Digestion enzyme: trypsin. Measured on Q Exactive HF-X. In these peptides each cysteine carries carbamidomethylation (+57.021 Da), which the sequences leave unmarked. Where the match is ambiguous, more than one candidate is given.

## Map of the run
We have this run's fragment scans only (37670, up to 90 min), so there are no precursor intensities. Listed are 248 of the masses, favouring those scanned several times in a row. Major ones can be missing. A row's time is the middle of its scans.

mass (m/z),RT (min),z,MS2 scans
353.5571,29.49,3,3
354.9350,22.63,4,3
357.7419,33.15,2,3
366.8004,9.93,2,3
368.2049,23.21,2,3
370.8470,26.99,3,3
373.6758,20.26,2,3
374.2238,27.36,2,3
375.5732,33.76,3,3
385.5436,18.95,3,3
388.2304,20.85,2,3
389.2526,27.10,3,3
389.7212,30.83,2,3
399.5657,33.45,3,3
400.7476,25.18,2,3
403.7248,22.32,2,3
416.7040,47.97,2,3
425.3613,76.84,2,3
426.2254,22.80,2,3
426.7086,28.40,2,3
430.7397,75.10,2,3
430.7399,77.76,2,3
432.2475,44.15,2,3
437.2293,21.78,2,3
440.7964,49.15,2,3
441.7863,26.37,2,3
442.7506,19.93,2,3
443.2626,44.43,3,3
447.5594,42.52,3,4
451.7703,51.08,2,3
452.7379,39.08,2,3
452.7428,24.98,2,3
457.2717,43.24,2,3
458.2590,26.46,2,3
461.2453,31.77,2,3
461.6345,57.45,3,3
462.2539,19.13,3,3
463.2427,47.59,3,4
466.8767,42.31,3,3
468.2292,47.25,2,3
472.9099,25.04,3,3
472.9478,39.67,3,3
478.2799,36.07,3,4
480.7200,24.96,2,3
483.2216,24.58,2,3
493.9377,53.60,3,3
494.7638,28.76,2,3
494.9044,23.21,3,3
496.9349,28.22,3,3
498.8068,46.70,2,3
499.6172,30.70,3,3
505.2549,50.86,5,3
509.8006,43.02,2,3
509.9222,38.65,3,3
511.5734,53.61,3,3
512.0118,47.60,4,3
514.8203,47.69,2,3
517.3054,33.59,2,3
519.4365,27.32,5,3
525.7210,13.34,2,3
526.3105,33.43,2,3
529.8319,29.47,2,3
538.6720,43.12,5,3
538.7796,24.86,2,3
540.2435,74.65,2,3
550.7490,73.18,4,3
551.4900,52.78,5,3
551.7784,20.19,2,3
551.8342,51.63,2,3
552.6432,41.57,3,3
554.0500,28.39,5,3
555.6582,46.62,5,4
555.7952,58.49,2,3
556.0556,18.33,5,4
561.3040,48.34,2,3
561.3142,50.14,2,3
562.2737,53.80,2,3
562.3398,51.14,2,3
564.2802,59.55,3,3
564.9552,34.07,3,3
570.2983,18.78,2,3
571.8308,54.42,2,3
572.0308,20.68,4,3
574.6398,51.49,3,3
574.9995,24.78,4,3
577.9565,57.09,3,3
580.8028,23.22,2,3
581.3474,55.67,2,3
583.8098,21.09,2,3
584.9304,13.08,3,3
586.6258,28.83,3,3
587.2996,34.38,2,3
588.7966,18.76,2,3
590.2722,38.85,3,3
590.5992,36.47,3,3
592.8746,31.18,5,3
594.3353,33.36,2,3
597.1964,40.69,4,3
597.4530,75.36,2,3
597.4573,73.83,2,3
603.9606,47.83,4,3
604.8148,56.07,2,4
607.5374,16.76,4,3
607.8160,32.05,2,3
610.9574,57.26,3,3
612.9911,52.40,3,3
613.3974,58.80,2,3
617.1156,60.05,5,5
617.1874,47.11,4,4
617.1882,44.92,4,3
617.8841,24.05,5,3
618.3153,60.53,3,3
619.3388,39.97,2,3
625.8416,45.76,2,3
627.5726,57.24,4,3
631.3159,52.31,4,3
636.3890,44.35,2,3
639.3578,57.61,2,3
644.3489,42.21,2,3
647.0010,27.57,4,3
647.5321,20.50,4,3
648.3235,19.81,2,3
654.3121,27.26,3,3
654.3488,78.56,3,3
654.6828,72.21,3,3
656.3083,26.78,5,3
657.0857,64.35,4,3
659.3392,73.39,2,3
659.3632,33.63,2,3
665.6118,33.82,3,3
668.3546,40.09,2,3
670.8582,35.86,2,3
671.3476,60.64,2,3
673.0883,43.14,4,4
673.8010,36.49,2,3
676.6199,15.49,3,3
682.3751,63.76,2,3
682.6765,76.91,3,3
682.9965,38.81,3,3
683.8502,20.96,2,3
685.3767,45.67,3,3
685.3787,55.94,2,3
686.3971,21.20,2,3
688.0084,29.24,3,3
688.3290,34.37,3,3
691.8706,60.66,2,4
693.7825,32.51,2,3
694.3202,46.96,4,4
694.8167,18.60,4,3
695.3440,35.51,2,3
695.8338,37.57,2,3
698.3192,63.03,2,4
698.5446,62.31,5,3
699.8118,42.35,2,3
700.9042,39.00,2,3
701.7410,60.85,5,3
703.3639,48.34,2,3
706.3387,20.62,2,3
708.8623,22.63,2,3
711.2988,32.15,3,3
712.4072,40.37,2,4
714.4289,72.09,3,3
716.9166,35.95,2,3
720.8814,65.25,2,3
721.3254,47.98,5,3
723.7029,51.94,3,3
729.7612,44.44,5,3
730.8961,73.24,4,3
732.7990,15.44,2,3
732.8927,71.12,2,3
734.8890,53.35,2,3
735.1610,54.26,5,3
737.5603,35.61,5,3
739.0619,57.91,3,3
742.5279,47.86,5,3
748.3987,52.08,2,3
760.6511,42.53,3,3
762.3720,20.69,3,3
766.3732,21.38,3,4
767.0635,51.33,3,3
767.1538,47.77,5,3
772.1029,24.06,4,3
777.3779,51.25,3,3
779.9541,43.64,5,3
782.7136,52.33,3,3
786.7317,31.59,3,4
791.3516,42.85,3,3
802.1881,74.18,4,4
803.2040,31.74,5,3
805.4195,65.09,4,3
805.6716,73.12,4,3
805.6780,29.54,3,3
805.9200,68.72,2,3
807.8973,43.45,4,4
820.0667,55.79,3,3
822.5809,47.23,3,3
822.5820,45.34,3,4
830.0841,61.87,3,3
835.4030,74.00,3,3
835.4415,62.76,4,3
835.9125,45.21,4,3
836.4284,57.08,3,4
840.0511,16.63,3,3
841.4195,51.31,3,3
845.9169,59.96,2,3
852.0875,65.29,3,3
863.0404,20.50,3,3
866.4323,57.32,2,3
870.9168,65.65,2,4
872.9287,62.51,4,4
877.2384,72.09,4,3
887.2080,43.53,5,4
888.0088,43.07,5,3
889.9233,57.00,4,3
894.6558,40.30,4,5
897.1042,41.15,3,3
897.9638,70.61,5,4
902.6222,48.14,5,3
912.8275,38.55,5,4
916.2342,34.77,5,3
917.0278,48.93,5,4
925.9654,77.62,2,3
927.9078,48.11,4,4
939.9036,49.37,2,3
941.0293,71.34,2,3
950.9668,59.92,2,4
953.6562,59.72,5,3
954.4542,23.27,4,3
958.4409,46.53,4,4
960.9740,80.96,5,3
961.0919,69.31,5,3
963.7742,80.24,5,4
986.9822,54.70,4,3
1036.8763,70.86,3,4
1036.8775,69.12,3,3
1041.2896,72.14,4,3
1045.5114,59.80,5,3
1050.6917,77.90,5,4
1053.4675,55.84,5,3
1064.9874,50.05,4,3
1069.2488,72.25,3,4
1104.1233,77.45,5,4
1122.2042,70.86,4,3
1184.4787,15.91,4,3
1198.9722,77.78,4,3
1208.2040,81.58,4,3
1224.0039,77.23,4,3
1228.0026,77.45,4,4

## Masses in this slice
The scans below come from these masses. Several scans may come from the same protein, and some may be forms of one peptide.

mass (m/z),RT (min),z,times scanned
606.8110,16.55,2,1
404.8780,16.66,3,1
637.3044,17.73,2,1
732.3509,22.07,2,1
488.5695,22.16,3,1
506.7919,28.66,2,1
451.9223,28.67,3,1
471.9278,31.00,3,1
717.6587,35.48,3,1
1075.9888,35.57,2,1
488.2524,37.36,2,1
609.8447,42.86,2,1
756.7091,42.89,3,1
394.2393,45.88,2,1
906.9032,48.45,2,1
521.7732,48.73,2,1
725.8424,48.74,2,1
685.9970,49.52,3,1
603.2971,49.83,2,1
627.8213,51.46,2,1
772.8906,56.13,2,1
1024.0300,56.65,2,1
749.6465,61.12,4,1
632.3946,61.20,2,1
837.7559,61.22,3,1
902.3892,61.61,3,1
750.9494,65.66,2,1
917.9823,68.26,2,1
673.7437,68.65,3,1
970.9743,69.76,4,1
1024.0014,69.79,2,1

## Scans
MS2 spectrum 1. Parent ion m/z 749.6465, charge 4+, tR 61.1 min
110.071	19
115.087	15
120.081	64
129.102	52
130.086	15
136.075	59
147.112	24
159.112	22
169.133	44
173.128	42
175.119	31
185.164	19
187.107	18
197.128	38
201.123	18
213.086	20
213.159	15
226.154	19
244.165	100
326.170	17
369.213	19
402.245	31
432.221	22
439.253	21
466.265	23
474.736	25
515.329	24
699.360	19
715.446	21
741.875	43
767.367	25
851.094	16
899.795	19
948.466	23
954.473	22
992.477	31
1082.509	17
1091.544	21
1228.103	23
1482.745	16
Peptide candidates:
1. HIADLAGNAEVILPVPAFNVINGGSHAGNK | 60%
Assignments:
147.11 y1
954.47 y10
1482.75 y15
741.88 y15²⁺
432.22 b9²⁺
992.48 b10
1091.54 b11
129.10 y1-H2O
130.09 y1-NH3
110.07 imm H
120.08 imm F

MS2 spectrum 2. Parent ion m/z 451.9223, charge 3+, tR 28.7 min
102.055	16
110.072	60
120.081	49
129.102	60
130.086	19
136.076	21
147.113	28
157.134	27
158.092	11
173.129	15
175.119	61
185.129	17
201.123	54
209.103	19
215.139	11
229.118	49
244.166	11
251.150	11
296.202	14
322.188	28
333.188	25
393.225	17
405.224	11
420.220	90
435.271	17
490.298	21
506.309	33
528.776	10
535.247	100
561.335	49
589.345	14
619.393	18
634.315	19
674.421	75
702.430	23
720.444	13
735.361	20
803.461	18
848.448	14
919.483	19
Peptide candidates:
1. IAIHALTVDSGTR | 99%
Assignments:
175.12 y1
333.19 y3
420.22 y4
535.25 y5
634.32 y6
735.36 y7
848.45 y8
919.48 y9
528.78 y10²⁺
185.13 b2
435.27 b4
506.31 b5
619.39 b6
720.44 b7
158.09 y1-NH3
702.43 b7-H2O
157.13 a2
173.13 internal TV-CO
201.12 internal TV
209.10 internal HA
215.14 internal LT
251.15 internal IH
322.19 internal AIH
393.23 internal AIHA
110.07 imm H

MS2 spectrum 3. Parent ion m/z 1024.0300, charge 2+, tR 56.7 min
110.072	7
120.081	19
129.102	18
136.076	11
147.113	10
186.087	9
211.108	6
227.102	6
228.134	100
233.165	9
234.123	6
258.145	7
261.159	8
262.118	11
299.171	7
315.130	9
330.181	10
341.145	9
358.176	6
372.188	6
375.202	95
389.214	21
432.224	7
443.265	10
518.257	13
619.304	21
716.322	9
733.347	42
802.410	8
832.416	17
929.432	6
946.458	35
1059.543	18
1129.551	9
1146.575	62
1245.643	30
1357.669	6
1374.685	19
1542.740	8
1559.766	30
Peptide candidates:
1. INFLGQEVSLNVNTENQK | 99%
Assignments:
147.11 y1
389.21 y3
518.26 y4
619.30 y5
733.35 y6
832.42 y7
946.46 y8
1059.54 y9
1146.58 y10
1245.64 y11
1374.69 y12
1559.77 y14
228.13 b2
375.20 b3
802.41 b7
129.10 y1-H2O
258.15 y2-NH3
372.19 y3-NH3
716.32 y6-NH3
929.43 y8-NH3
1129.55 y10-NH3
1357.67 y12-NH3
1542.74 y14-NH3
211.11 b2-NH3
358.18 b3-NH3
186.09 internal GQ
233.17 internal FL-CO
234.12 internal NF-CO
261.16 internal FL
262.12 internal NF
299.17 internal LGQ
315.13 internal GQE
432.22 internal NFLG
120.08 imm F

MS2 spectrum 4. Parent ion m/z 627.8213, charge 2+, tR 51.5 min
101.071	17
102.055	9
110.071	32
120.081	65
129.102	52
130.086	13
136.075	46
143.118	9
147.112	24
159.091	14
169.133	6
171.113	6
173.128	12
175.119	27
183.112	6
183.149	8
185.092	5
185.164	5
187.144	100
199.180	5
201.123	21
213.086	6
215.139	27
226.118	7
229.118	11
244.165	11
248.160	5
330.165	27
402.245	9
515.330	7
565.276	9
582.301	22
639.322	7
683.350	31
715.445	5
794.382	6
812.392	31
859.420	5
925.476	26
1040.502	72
Peptide candidates:
1. TLDLETPYFR | 99%
Assignments:
175.12 y1
582.30 y4
683.35 y5
812.39 y6
925.48 y7
1040.50 y8
215.14 b2
330.17 b3
565.28 y4-NH3
794.38 y6-H2O
187.14 a2
201.12 internal LD-CO
229.12 internal LD
102.06 imm E
120.08 imm F
136.08 imm Y

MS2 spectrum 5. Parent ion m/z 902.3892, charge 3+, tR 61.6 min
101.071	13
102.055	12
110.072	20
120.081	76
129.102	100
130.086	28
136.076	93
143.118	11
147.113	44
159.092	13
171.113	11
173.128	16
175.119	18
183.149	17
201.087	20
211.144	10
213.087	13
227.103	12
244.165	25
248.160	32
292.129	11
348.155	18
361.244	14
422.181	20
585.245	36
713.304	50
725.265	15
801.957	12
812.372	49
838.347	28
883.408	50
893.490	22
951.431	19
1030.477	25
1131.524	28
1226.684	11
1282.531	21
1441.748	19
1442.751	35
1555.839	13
Peptide candidates:
1. GNDDHWIIDTDYETFAVQYSCR | 99%
Assignments:
175.12 y1
422.18 y3
585.25 y4
713.30 y5
812.37 y6
883.41 y7
1030.48 y8
1131.52 y9
725.27 b6
838.35 b7
951.43 b8
1282.53 b11
143.12 internal AV-CO
171.11 internal AV
292.13 internal QY
101.07 imm Q
102.06 imm E
110.07 imm H
120.08 imm F
136.08 imm Y
159.09 imm W

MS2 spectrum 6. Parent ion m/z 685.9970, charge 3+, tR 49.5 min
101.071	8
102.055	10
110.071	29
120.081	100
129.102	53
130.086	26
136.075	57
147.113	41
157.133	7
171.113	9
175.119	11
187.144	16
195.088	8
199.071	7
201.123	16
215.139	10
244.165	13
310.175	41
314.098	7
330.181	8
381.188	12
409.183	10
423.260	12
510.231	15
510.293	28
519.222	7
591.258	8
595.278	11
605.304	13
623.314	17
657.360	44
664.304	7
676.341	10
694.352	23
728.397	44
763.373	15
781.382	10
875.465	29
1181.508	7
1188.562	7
Peptide candidates:
1. VDGHTLASSN[-17.0265]TDFAFSLYK | 70%
Assignments:
147.11 y1
310.18 y2
423.26 y3
510.29 y4
657.36 y5
728.40 y6
875.47 y7
1188.56 y10
409.18 b4
510.23 b5
623.31 b6
694.35 b7
781.38 b8
1181.51 b12
591.26 b12²⁺
129.10 y1-H2O
130.09 y1-NH3
605.30 b6-H2O
676.34 b7-H2O
763.37 b8-H2O
381.19 a4
187.14 internal TL-CO
195.09 internal GH
199.07 internal N[-17.0265]T
201.12 internal SL
215.14 internal TL
314.10 internal N[-17.0265]TD
110.07 imm H
120.08 imm F
136.08 imm Y

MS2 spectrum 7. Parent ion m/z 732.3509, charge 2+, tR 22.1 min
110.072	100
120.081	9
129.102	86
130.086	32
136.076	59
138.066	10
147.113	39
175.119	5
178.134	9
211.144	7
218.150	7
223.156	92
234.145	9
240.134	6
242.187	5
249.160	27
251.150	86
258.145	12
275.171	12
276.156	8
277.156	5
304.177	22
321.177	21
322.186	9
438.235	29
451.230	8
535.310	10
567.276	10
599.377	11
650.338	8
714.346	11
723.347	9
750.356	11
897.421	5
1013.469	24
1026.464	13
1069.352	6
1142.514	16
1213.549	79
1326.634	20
Peptide candidates:
1. HLAEGNQFEYGAK | 99%
Assignments:
147.11 y1
218.15 y2
275.17 y3
438.24 y4
567.28 y5
714.35 y6
1013.47 y9
1142.51 y10
1213.55 y11
1326.63 y12
251.15 b2
322.19 b3
451.23 b4
750.36 b7
897.42 b8
1026.46 b9
129.10 y1-H2O
130.09 y1-NH3
258.15 y3-NH3
304.18 b3-H2O
223.16 a2
723.35 p-H2O²⁺
110.07 imm H
120.08 imm F
136.08 imm Y

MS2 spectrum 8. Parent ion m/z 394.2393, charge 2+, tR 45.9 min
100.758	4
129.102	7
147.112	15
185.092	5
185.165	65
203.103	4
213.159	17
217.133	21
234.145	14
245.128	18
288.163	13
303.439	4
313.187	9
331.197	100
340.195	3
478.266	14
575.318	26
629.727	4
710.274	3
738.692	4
Peptide candidates:
1. VLPFPSK | 99%
Assignments:
147.11 y1
234.15 y2
331.20 y3
478.27 y4
575.32 y5
288.16 y5²⁺
213.16 b2
129.10 y1-H2O
313.19 y3-H2O
185.17 a2
185.09 internal PS
217.13 internal PF-CO
245.13 internal PF

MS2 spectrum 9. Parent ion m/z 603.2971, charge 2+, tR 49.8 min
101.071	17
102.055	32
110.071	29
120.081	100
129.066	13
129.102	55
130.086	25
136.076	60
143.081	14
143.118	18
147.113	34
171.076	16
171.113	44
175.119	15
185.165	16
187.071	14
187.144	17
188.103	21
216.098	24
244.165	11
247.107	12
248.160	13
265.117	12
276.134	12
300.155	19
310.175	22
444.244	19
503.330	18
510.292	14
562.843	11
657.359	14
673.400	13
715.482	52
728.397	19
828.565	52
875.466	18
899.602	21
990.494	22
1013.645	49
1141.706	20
Peptide candidates:
1. NTDFAFSLYK | 99%
Assignments:
147.11 y1
310.18 y2
510.29 y4
657.36 y5
728.40 y6
875.47 y7
990.49 y8
216.10 b2
129.10 y1-H2O
130.09 y1-NH3
188.10 a2
120.08 imm F
136.08 imm Y

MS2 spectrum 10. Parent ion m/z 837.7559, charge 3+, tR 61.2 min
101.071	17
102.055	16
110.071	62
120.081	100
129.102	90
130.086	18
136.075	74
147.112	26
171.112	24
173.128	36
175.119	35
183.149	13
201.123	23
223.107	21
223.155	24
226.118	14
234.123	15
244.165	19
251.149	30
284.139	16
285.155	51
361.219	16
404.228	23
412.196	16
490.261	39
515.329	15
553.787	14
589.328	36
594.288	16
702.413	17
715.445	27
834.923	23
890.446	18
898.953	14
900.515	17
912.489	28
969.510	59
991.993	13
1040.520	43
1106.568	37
Peptide candidates:
1. LGNFPWQAYTNIHGPGGGALLGDR | 90%
Assignments:
175.12 y1
912.49 y10
969.51 y11
1106.57 y12
553.79 y12²⁺
834.92 y17²⁺
898.95 y18²⁺
991.99 y19²⁺
1040.52 y20²⁺
171.11 b2
285.16 b3
890.45 y18-NH3²⁺
223.16 internal IH-CO
251.15 internal IH
284.14 internal PW
412.20 internal PWQ
101.07 imm Q
110.07 imm H
120.08 imm F
136.08 imm Y

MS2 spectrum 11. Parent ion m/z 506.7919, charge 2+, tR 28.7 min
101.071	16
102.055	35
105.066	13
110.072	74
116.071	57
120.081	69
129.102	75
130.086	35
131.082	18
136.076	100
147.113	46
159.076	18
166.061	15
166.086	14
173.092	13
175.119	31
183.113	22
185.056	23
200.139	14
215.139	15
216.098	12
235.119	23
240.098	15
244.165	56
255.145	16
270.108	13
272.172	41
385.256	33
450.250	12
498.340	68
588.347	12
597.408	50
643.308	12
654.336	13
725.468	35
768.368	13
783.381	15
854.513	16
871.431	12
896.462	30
Peptide candidates:
1. ASEQVLLPR | 99%
Assignments:
175.12 y1
272.17 y2
385.26 y3
498.34 y4
597.41 y5
725.47 y6
854.51 y7
159.08 b2
255.15 y2-NH3
270.11 b3-H2O
131.08 a2
101.07 imm Q
102.06 imm E

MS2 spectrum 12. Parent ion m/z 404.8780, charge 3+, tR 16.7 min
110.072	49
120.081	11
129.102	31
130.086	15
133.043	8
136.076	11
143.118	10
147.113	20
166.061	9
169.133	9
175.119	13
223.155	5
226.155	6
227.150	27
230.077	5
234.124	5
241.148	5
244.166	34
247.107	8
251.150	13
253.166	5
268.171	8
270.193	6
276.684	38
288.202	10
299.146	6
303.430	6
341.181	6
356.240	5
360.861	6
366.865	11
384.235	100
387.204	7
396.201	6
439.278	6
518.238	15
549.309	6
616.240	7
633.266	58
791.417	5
Peptide candidates:
1. IRNPVDNCPK | 99%
Assignments:
147.11 y1
244.17 y2
518.24 y4
633.27 y5
270.19 b2
384.24 b3
241.15 b4²⁺
129.10 y1-H2O
130.09 y1-NH3
226.16 y2-H2O
616.24 y5-NH3
253.17 b2-NH3
791.42 b7-H2O
356.24 a3
230.08 internal DN
133.04 imm C(cam)

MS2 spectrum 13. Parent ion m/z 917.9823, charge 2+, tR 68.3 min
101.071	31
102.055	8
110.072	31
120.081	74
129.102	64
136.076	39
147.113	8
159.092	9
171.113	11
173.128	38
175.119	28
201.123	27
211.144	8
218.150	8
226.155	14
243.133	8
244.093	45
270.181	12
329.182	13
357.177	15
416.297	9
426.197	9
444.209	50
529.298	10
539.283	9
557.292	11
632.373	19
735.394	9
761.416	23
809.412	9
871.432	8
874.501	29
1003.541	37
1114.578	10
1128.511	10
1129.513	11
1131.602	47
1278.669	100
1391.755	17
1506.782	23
Peptide candidates:
1. SLQDIFQEIESELKR | 99%
Assignments:
175.12 y1
416.30 y3
632.37 y5
761.42 y6
874.50 y7
1003.54 y8
1131.60 y9
1278.67 y10
1391.76 y11
1506.78 y12
201.12 b2
329.18 b3
444.21 b4
557.29 b5
1114.58 y9-NH3
809.41 y13-NH3²⁺
426.20 b4-H2O
539.28 b5-H2O
173.13 a2
529.30 a5
243.13 internal EI
244.09 internal QD
357.18 internal LQD
101.07 imm Q
102.06 imm E
120.08 imm F

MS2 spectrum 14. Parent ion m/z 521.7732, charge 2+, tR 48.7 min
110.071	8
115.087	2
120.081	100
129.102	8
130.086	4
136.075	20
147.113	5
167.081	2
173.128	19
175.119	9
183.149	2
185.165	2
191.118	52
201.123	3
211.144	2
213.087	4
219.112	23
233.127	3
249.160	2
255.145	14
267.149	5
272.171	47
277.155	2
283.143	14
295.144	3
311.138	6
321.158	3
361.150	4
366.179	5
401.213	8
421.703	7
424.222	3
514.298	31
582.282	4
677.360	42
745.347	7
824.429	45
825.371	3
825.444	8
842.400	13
Peptide candidates:
1. AFFYLEPR | 99%
Assignments:
175.12 y1
272.17 y2
401.21 y3
514.30 y4
677.36 y5
824.43 y6
219.11 b2
366.18 b3
255.15 y2-NH3
191.12 a2
249.16 internal YL-CO
267.15 internal FF-CO
277.16 internal YL
283.14 internal FY-CO
295.14 internal FF
311.14 internal FY
424.22 internal FYL
120.08 imm F
136.08 imm Y

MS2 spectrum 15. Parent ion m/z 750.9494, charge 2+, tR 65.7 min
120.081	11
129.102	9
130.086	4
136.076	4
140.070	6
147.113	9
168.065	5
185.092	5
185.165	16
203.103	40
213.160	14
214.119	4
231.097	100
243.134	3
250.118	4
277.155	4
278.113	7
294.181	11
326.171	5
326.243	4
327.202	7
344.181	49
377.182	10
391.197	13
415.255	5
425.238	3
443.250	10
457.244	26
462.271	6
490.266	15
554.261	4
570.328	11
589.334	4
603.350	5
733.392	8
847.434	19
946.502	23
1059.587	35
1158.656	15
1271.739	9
Peptide candidates:
1. TKVILVNYIYFK | 95%
2. TKIVLVNYIYFK | 5%
Assignments, assuming the first:
147.11 y1
294.18 y2
457.24 y3
570.33 y4
733.39 y5
847.43 y6
946.50 y7
1059.59 y8
1271.74 y10
129.10 y1-H2O
130.09 y1-NH3
277.16 y2-NH3
326.24 internal VIL
327.20 internal LVN
377.18 internal VNY
391.20 internal NYI
490.27 internal LVNY
554.26 internal NYIY
120.08 imm F
136.08 imm Y

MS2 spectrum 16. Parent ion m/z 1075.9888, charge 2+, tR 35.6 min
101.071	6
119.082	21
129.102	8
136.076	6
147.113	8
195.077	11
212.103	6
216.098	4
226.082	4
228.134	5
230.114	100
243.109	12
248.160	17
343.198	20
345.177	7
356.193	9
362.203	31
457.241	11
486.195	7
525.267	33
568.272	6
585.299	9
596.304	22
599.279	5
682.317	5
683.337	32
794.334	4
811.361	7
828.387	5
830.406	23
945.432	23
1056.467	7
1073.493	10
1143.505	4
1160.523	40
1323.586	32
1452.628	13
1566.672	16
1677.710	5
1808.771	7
Peptide candidates:
1. TQLNQNEYSQDFSAYNTK | 99%
Assignments:
147.11 y1
248.16 y2
362.20 y3
525.27 y4
596.30 y5
683.34 y6
830.41 y7
945.43 y8
1073.49 y9
1160.52 y10
1323.59 y11
1452.63 y12
1566.67 y13
1808.77 y15
230.11 b2
343.20 b3
457.24 b4
585.30 b5
828.39 b7
129.10 y1-H2O
345.18 y3-NH3
1056.47 y9-NH3
1143.51 y10-NH3
1677.71 y14-NH3
212.10 b2-H2O
568.27 b5-NH3
682.32 b6-NH3
811.36 b7-NH3
216.10 internal SQ
228.13 internal LN
243.11 internal NQ
356.19 internal QLN
486.20 internal NQNE
101.07 imm Q
136.08 imm Y

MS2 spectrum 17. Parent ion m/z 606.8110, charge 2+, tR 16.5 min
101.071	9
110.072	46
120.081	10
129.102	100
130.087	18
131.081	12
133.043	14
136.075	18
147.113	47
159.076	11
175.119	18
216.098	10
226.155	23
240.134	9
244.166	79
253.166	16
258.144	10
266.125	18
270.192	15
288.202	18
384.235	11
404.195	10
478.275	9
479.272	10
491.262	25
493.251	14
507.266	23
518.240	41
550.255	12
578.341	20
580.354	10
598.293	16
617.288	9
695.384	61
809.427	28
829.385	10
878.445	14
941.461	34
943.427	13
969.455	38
Same neutral mass as scan 12, at another charge and at about the same time. Recurring here: that scan's b2, b3, y1, y2 and y4.
Peptide candidates:
1. IRNPVDNCPK | 99%
Assignments:
147.11 y1
244.17 y2
404.20 y3
518.24 y4
829.39 y7
943.43 y8
270.19 b2
384.24 b3
580.35 b5
695.38 b6
809.43 b7
969.46 b8
129.10 y1-H2O
130.09 y1-NH3
226.16 y2-H2O
253.17 b2-NH3
941.46 a8
598.29 p-NH3²⁺
133.04 imm C(cam)

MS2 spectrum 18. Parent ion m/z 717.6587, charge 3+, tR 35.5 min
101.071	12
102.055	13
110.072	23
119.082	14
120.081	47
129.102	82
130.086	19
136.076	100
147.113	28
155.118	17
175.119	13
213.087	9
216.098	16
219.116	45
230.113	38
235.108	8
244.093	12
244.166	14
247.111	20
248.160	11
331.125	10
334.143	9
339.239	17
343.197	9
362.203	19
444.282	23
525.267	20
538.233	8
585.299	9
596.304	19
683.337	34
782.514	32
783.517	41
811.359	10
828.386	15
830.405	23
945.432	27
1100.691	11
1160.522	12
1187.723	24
The same neutral mass as scan 16, in a different charge state and at about the same time. Recurring here: scan 16's y2, y3, y4, y5, y6, y7, y8 and y10.
Peptide candidates:
1. TQLNQNEYSQDFSAYNTK | 99%
Assignments:
147.11 y1
248.16 y2
362.20 y3
525.27 y4
596.30 y5
683.34 y6
830.41 y7
945.43 y8
1160.52 y10
230.11 b2
343.20 b3
585.30 b5
828.39 b7
129.10 y1-H2O
130.09 y1-NH3
213.09 b2-NH3
811.36 b7-NH3
216.10 internal SQ
235.11 internal FS
244.09 internal NE
331.13 internal SQD
101.07 imm Q
102.06 imm E
120.08 imm F
136.08 imm Y
Likely also present: M[+15.9949]VSGFIPLKPTVK [z=2] - b2 247.11, b3 334.14, y4 444.28, b5 538.23, y7 782.51

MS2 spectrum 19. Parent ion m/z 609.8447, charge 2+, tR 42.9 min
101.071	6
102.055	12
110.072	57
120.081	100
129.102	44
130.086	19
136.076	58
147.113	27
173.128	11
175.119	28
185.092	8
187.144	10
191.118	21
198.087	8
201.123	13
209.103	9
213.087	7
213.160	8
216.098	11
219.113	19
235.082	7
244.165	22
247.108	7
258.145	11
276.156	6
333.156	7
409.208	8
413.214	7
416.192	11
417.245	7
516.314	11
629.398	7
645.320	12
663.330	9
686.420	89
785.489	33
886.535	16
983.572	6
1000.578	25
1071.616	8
Peptide candidates:
1. FANTVGLVIER | 99%
Assignments:
175.12 y1
417.25 y3
516.31 y4
629.40 y5
686.42 y6
785.49 y7
886.54 y8
1000.58 y9
1071.62 y10
219.11 b2
333.16 b3
416.19 b4-H2O
191.12 a2
173.13 internal TV-CO
198.09 internal NT-H2O
201.12 internal TV
213.16 internal LV
216.10 internal NT
258.15 internal TVG
102.06 imm E
120.08 imm F

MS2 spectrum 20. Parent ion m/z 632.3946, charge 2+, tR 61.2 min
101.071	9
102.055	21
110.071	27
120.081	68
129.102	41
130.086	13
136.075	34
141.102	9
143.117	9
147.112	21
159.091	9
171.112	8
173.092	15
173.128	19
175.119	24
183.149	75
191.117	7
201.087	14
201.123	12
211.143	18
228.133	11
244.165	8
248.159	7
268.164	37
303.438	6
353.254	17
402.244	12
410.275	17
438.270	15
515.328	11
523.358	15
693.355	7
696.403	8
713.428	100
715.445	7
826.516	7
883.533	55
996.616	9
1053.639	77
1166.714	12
Peptide candidates:
1. PIGLGIPTINLR | 99%
Assignments:
175.12 y1
402.24 y3
515.33 y4
713.43 y6
826.52 y7
883.53 y8
996.62 y9
1053.64 y10
1166.71 y11
211.14 b2
268.16 b3
438.27 b5
696.40 y6-NH3
183.15 a2
410.28 a5
143.12 internal IG-CO
171.11 internal IG
228.13 internal IN

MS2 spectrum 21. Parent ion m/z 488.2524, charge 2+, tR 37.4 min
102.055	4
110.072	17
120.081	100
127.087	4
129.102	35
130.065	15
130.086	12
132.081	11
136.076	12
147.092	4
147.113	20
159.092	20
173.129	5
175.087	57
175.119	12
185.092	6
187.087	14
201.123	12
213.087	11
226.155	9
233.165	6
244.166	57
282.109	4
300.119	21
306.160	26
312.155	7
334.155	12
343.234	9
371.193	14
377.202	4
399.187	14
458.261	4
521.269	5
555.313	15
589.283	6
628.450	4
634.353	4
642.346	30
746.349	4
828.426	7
Peptide candidates:
1. FWSPDVPK | 99%
Assignments:
147.11 y1
244.17 y2
343.23 y3
458.26 y4
555.31 y5
642.35 y6
828.43 y7
334.16 b2
129.10 y1-H2O
130.09 y1-NH3
226.16 y2-H2O
306.16 a2
185.09 internal SP
213.09 internal PD
282.11 internal SPD-H2O
300.12 internal SPD
312.16 internal PDV
399.19 internal SPDV
120.08 imm F
159.09 imm W

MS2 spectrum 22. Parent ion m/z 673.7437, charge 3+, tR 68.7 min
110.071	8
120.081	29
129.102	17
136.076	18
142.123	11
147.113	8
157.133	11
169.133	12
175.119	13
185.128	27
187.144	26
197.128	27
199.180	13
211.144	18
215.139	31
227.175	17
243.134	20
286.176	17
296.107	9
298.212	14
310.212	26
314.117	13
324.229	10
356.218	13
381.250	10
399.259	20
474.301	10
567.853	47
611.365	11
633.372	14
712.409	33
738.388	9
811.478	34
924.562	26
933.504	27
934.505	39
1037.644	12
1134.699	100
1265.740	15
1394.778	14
Peptide candidates:
1. ITIALLEMPLLVTHSIVR | 99%
Assignments:
175.12 y1
474.30 y4
611.37 y5
712.41 y6
811.48 y7
924.56 y8
1037.64 y9
1134.70 y10
567.85 y10²⁺
1265.74 y11
633.37 y11²⁺
1394.78 y12
215.14 b2
399.26 b4
197.13 b2-H2O
310.21 b3-H2O
381.25 b4-H2O
187.14 a2
157.13 internal IA-CO
185.13 internal IA
199.18 internal LL-CO
211.14 internal PL
227.18 internal LL
243.13 internal LE
286.18 internal TIA
298.21 internal IAL
324.23 internal PLL
356.22 internal LLE
110.07 imm H

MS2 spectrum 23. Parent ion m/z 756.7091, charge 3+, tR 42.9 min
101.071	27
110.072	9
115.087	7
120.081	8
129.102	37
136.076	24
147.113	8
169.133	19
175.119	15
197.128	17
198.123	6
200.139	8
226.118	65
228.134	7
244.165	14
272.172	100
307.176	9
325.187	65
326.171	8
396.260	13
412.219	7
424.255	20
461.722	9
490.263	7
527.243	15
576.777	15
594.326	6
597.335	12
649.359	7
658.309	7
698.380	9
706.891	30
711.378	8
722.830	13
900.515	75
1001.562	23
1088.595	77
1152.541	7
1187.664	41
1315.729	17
Peptide candidates:
1. EGALHREEMVYELNPLDPR | 99%
Assignments:
175.12 y1
272.17 y2
597.34 y5
711.38 y6
461.72 b8²⁺
527.24 b9²⁺
1152.54 b10
576.78 b10²⁺
658.31 b11²⁺
722.83 b12²⁺
326.17 internal PLD
110.07 imm H
136.08 imm Y
Likely also present: VPQVSTPTLVEVSR [z=2] - b2 197.13, b3 325.19, b4 424.26, y4 490.26, y8 900.52, y9 1001.56, y10 1088.60, y11 1187.66, y12 1315.73

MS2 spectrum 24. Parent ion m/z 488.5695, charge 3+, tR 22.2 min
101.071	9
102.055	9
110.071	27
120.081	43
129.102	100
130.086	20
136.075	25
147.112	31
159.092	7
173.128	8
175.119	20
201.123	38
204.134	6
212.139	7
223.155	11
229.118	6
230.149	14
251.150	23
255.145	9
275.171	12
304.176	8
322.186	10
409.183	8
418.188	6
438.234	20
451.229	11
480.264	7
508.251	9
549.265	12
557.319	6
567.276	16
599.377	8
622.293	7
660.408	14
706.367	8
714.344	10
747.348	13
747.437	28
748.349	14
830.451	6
Same neutral mass as scan 7, at another charge and at about the same time. Shared peaks include that scan's b2, b3, b4, y1, y3, y4, y5 and y6.
Peptide candidates:
1. HLAEGNQFEYGAK | 99%
Assignments:
147.11 y1
275.17 y3
438.23 y4
567.28 y5
714.34 y6
251.15 b2
322.19 b3
451.23 b4
508.25 b5
622.29 b6
129.10 y1-H2O
130.09 y1-NH3
201.12 y2-NH3
549.27 y5-H2O
304.18 b3-H2O
223.16 a2
101.07 imm Q
102.06 imm E
110.07 imm H
120.08 imm F
136.08 imm Y

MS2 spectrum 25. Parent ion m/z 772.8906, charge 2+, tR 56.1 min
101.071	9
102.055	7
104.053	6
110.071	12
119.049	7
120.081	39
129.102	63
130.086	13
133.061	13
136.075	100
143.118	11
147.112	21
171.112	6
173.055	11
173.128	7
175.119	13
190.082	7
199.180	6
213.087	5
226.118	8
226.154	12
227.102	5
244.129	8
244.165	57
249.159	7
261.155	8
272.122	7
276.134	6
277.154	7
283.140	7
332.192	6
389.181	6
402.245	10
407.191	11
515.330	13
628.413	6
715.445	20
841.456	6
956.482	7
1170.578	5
Peptide candidates:
1. GIGFDVDYDFLKR | 75%
Assignments:
175.12 y1
841.46 y6
956.48 y7
1170.58 y9
171.11 b2
143.12 a2
120.08 imm F
136.08 imm Y

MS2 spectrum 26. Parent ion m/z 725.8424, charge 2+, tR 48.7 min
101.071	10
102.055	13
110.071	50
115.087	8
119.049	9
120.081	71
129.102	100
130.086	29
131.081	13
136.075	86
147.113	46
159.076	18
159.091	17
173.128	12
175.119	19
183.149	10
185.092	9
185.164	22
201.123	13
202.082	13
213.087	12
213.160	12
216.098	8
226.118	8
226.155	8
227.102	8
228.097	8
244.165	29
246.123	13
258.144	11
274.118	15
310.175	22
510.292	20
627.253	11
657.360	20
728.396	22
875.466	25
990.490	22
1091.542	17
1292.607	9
Compared with scan 9, the neutral mass is about 245.09 Da heavier. Shared peaks include scan 9's y1, y2, y4, y5, y6, y7 and y8.
Peptide candidates:
1. ASSNTDFAFSLYK | 99%
Assignments:
147.11 y1
310.18 y2
510.29 y4
657.36 y5
728.40 y6
875.47 y7
990.49 y8
1091.54 y9
1292.61 y11
159.08 b2
129.10 y1-H2O
130.09 y1-NH3
228.10 b3-H2O
131.08 a2
173.13 internal SL-CO
201.12 internal SL
202.08 internal SN
216.10 internal NT
120.08 imm F
136.08 imm Y

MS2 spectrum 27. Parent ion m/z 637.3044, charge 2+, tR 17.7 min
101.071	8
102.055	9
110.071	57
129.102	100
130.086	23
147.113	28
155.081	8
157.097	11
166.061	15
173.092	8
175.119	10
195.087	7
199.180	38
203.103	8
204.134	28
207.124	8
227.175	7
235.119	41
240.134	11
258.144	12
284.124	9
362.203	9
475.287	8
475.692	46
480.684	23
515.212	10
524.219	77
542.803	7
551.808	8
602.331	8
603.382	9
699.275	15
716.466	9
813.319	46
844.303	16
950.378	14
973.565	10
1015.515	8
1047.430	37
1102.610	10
Peptide candidates:
1. LIPHNGYCDGK | 99%
Assignments:
147.11 y1
204.13 y2
699.28 y6
813.32 y7
950.38 y8
475.69 y8²⁺
1047.43 y9
524.22 y9²⁺
227.18 b2
129.10 y1-H2O
130.09 y1-NH3
515.21 y9-H2O²⁺
199.18 a2
207.12 internal PH-CO
235.12 internal PH
110.07 imm H

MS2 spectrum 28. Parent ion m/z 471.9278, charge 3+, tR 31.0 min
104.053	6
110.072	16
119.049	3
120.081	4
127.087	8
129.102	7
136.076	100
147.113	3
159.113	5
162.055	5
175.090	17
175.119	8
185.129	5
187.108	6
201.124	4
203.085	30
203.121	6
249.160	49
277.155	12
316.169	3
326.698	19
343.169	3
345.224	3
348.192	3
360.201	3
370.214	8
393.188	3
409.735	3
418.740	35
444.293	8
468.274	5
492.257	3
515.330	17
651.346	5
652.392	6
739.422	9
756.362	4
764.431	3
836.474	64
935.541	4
Peptide candidates:
1. YLAMVPSHAVVAR | 99%
Assignments:
175.12 y1
345.22 y3
444.29 y4
515.33 y5
652.39 y6
326.70 y6²⁺
739.42 y7
370.21 y7²⁺
836.47 y8
418.74 y8²⁺
935.54 y9
468.27 y9²⁺
277.16 b2
348.19 b3
409.74 y8-H2O²⁺
249.16 a2
175.09 internal AM-CO
185.13 internal LA
203.09 internal AM
316.17 internal LAM
393.19 internal PSHA
492.26 internal PSHAV
104.05 imm M
110.07 imm H
136.08 imm Y

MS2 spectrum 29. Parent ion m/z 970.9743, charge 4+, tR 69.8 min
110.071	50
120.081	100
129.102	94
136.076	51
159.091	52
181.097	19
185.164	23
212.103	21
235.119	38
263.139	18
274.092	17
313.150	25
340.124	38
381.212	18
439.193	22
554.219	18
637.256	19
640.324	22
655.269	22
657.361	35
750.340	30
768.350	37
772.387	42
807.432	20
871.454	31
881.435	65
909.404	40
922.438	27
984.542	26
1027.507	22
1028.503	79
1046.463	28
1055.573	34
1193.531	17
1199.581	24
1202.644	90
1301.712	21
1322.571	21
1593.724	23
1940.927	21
Peptide candidates:
1. DSHVDTILFPTAWMNVLPHLSAIEFHSAWAMGMR | 90%
Assignments:
909.40 y8
1046.46 y9
1193.53 y10
1322.57 y11
1593.72 y14
922.44 y16²⁺
1027.51 y18²⁺
1199.58 y21²⁺
340.12 b3
439.19 b4
554.22 b5
655.27 b6
768.35 b7
881.44 b8
1028.50 b9
637.26 b6-H2O
750.34 b7-H2O
640.32 b12-H2O²⁺
1940.93 p²⁺
235.12 internal PH
110.07 imm H
120.08 imm F
159.09 imm W

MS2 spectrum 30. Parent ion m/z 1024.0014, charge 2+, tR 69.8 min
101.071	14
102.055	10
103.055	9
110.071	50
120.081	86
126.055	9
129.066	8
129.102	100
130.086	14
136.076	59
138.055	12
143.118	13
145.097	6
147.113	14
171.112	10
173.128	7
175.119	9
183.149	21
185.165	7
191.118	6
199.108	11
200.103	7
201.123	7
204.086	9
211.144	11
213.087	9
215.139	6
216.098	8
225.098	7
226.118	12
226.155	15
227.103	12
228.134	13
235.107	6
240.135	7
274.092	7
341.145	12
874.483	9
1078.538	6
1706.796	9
Peptide candidates:
1. AVGISGSFSYFYYMIVSR | 90%
Assignments:
175.12 y1
1078.54 y8
1706.80 y14
171.11 b2
228.13 b3
143.12 a2
120.08 imm F
136.08 imm Y

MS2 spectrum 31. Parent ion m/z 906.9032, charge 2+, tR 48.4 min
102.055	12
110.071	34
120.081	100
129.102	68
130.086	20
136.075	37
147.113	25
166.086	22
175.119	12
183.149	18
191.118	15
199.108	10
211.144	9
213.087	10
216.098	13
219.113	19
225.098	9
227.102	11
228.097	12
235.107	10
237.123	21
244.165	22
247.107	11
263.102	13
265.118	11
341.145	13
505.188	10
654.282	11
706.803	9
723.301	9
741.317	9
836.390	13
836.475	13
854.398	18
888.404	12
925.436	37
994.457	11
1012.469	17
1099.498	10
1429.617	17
Peptide candidates:
1. GTSVDGHSLASSNTDFAF | 99%
Assignments:
166.09 y1
237.12 y2
654.28 b7
741.32 b8
854.40 b9
925.44 b10
1012.47 b11
1099.50 b12
1429.62 b15
219.11 y2-H2O
228.10 b3-H2O
723.30 b8-H2O
836.39 b9-H2O
994.46 b11-H2O
706.80 b15-NH3²⁺
216.10 internal NT
225.10 internal HS
235.11 internal DF-CO
263.10 internal DF
110.07 imm H
120.08 imm F

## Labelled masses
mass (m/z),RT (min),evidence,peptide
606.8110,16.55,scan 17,IRNPVDNCPK
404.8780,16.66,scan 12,IRNPVDNCPK
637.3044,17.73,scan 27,LIPHNGYCDGK
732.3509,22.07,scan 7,HLAEGNQFEYGAK
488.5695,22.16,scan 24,HLAEGNQFEYGAK
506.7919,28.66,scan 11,ASEQVLLPR
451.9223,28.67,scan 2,IAIHALTVDSGTR
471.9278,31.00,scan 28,YLAMVPSHAVVAR
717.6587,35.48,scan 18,TQLNQNEYSQDFSAYNTK
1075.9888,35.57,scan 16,TQLNQNEYSQDFSAYNTK
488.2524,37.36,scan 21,FWSPDVPK
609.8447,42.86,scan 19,FANTVGLVIER
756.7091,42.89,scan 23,EGALHREEMVYELNPLDPR
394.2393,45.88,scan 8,VLPFPSK
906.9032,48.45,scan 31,GTSVDGHSLASSNTDFAF
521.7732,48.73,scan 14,AFFYLEPR
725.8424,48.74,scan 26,ASSNTDFAFSLYK
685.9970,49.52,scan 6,VDGHTLASSN[-17.0265]TDFAFSLYK (uncertain)
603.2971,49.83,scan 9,NTDFAFSLYK
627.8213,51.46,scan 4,TLDLETPYFR
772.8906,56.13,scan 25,GIGFDVDYDFLKR (uncertain)
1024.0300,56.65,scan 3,INFLGQEVSLNVNTENQK
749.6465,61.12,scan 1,HIADLAGNAEVILPVPAFNVINGGSHAGNK (uncertain)
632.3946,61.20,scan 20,PIGLGIPTINLR
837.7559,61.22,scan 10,LGNFPWQAYTNIHGPGGGALLGDR
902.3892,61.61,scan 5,GNDDHWIIDTDYETFAVQYSCR
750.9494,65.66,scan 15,TKVILVNYIYFK
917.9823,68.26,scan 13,SLQDIFQEIESELKR
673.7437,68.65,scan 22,ITIALLEMPLLVTHSIVR
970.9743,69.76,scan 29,DSHVDTILFPTAWMNVLPHLSAIEFHSAWAMGMR
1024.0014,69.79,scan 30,AVGISGSFSYFYYMIVSR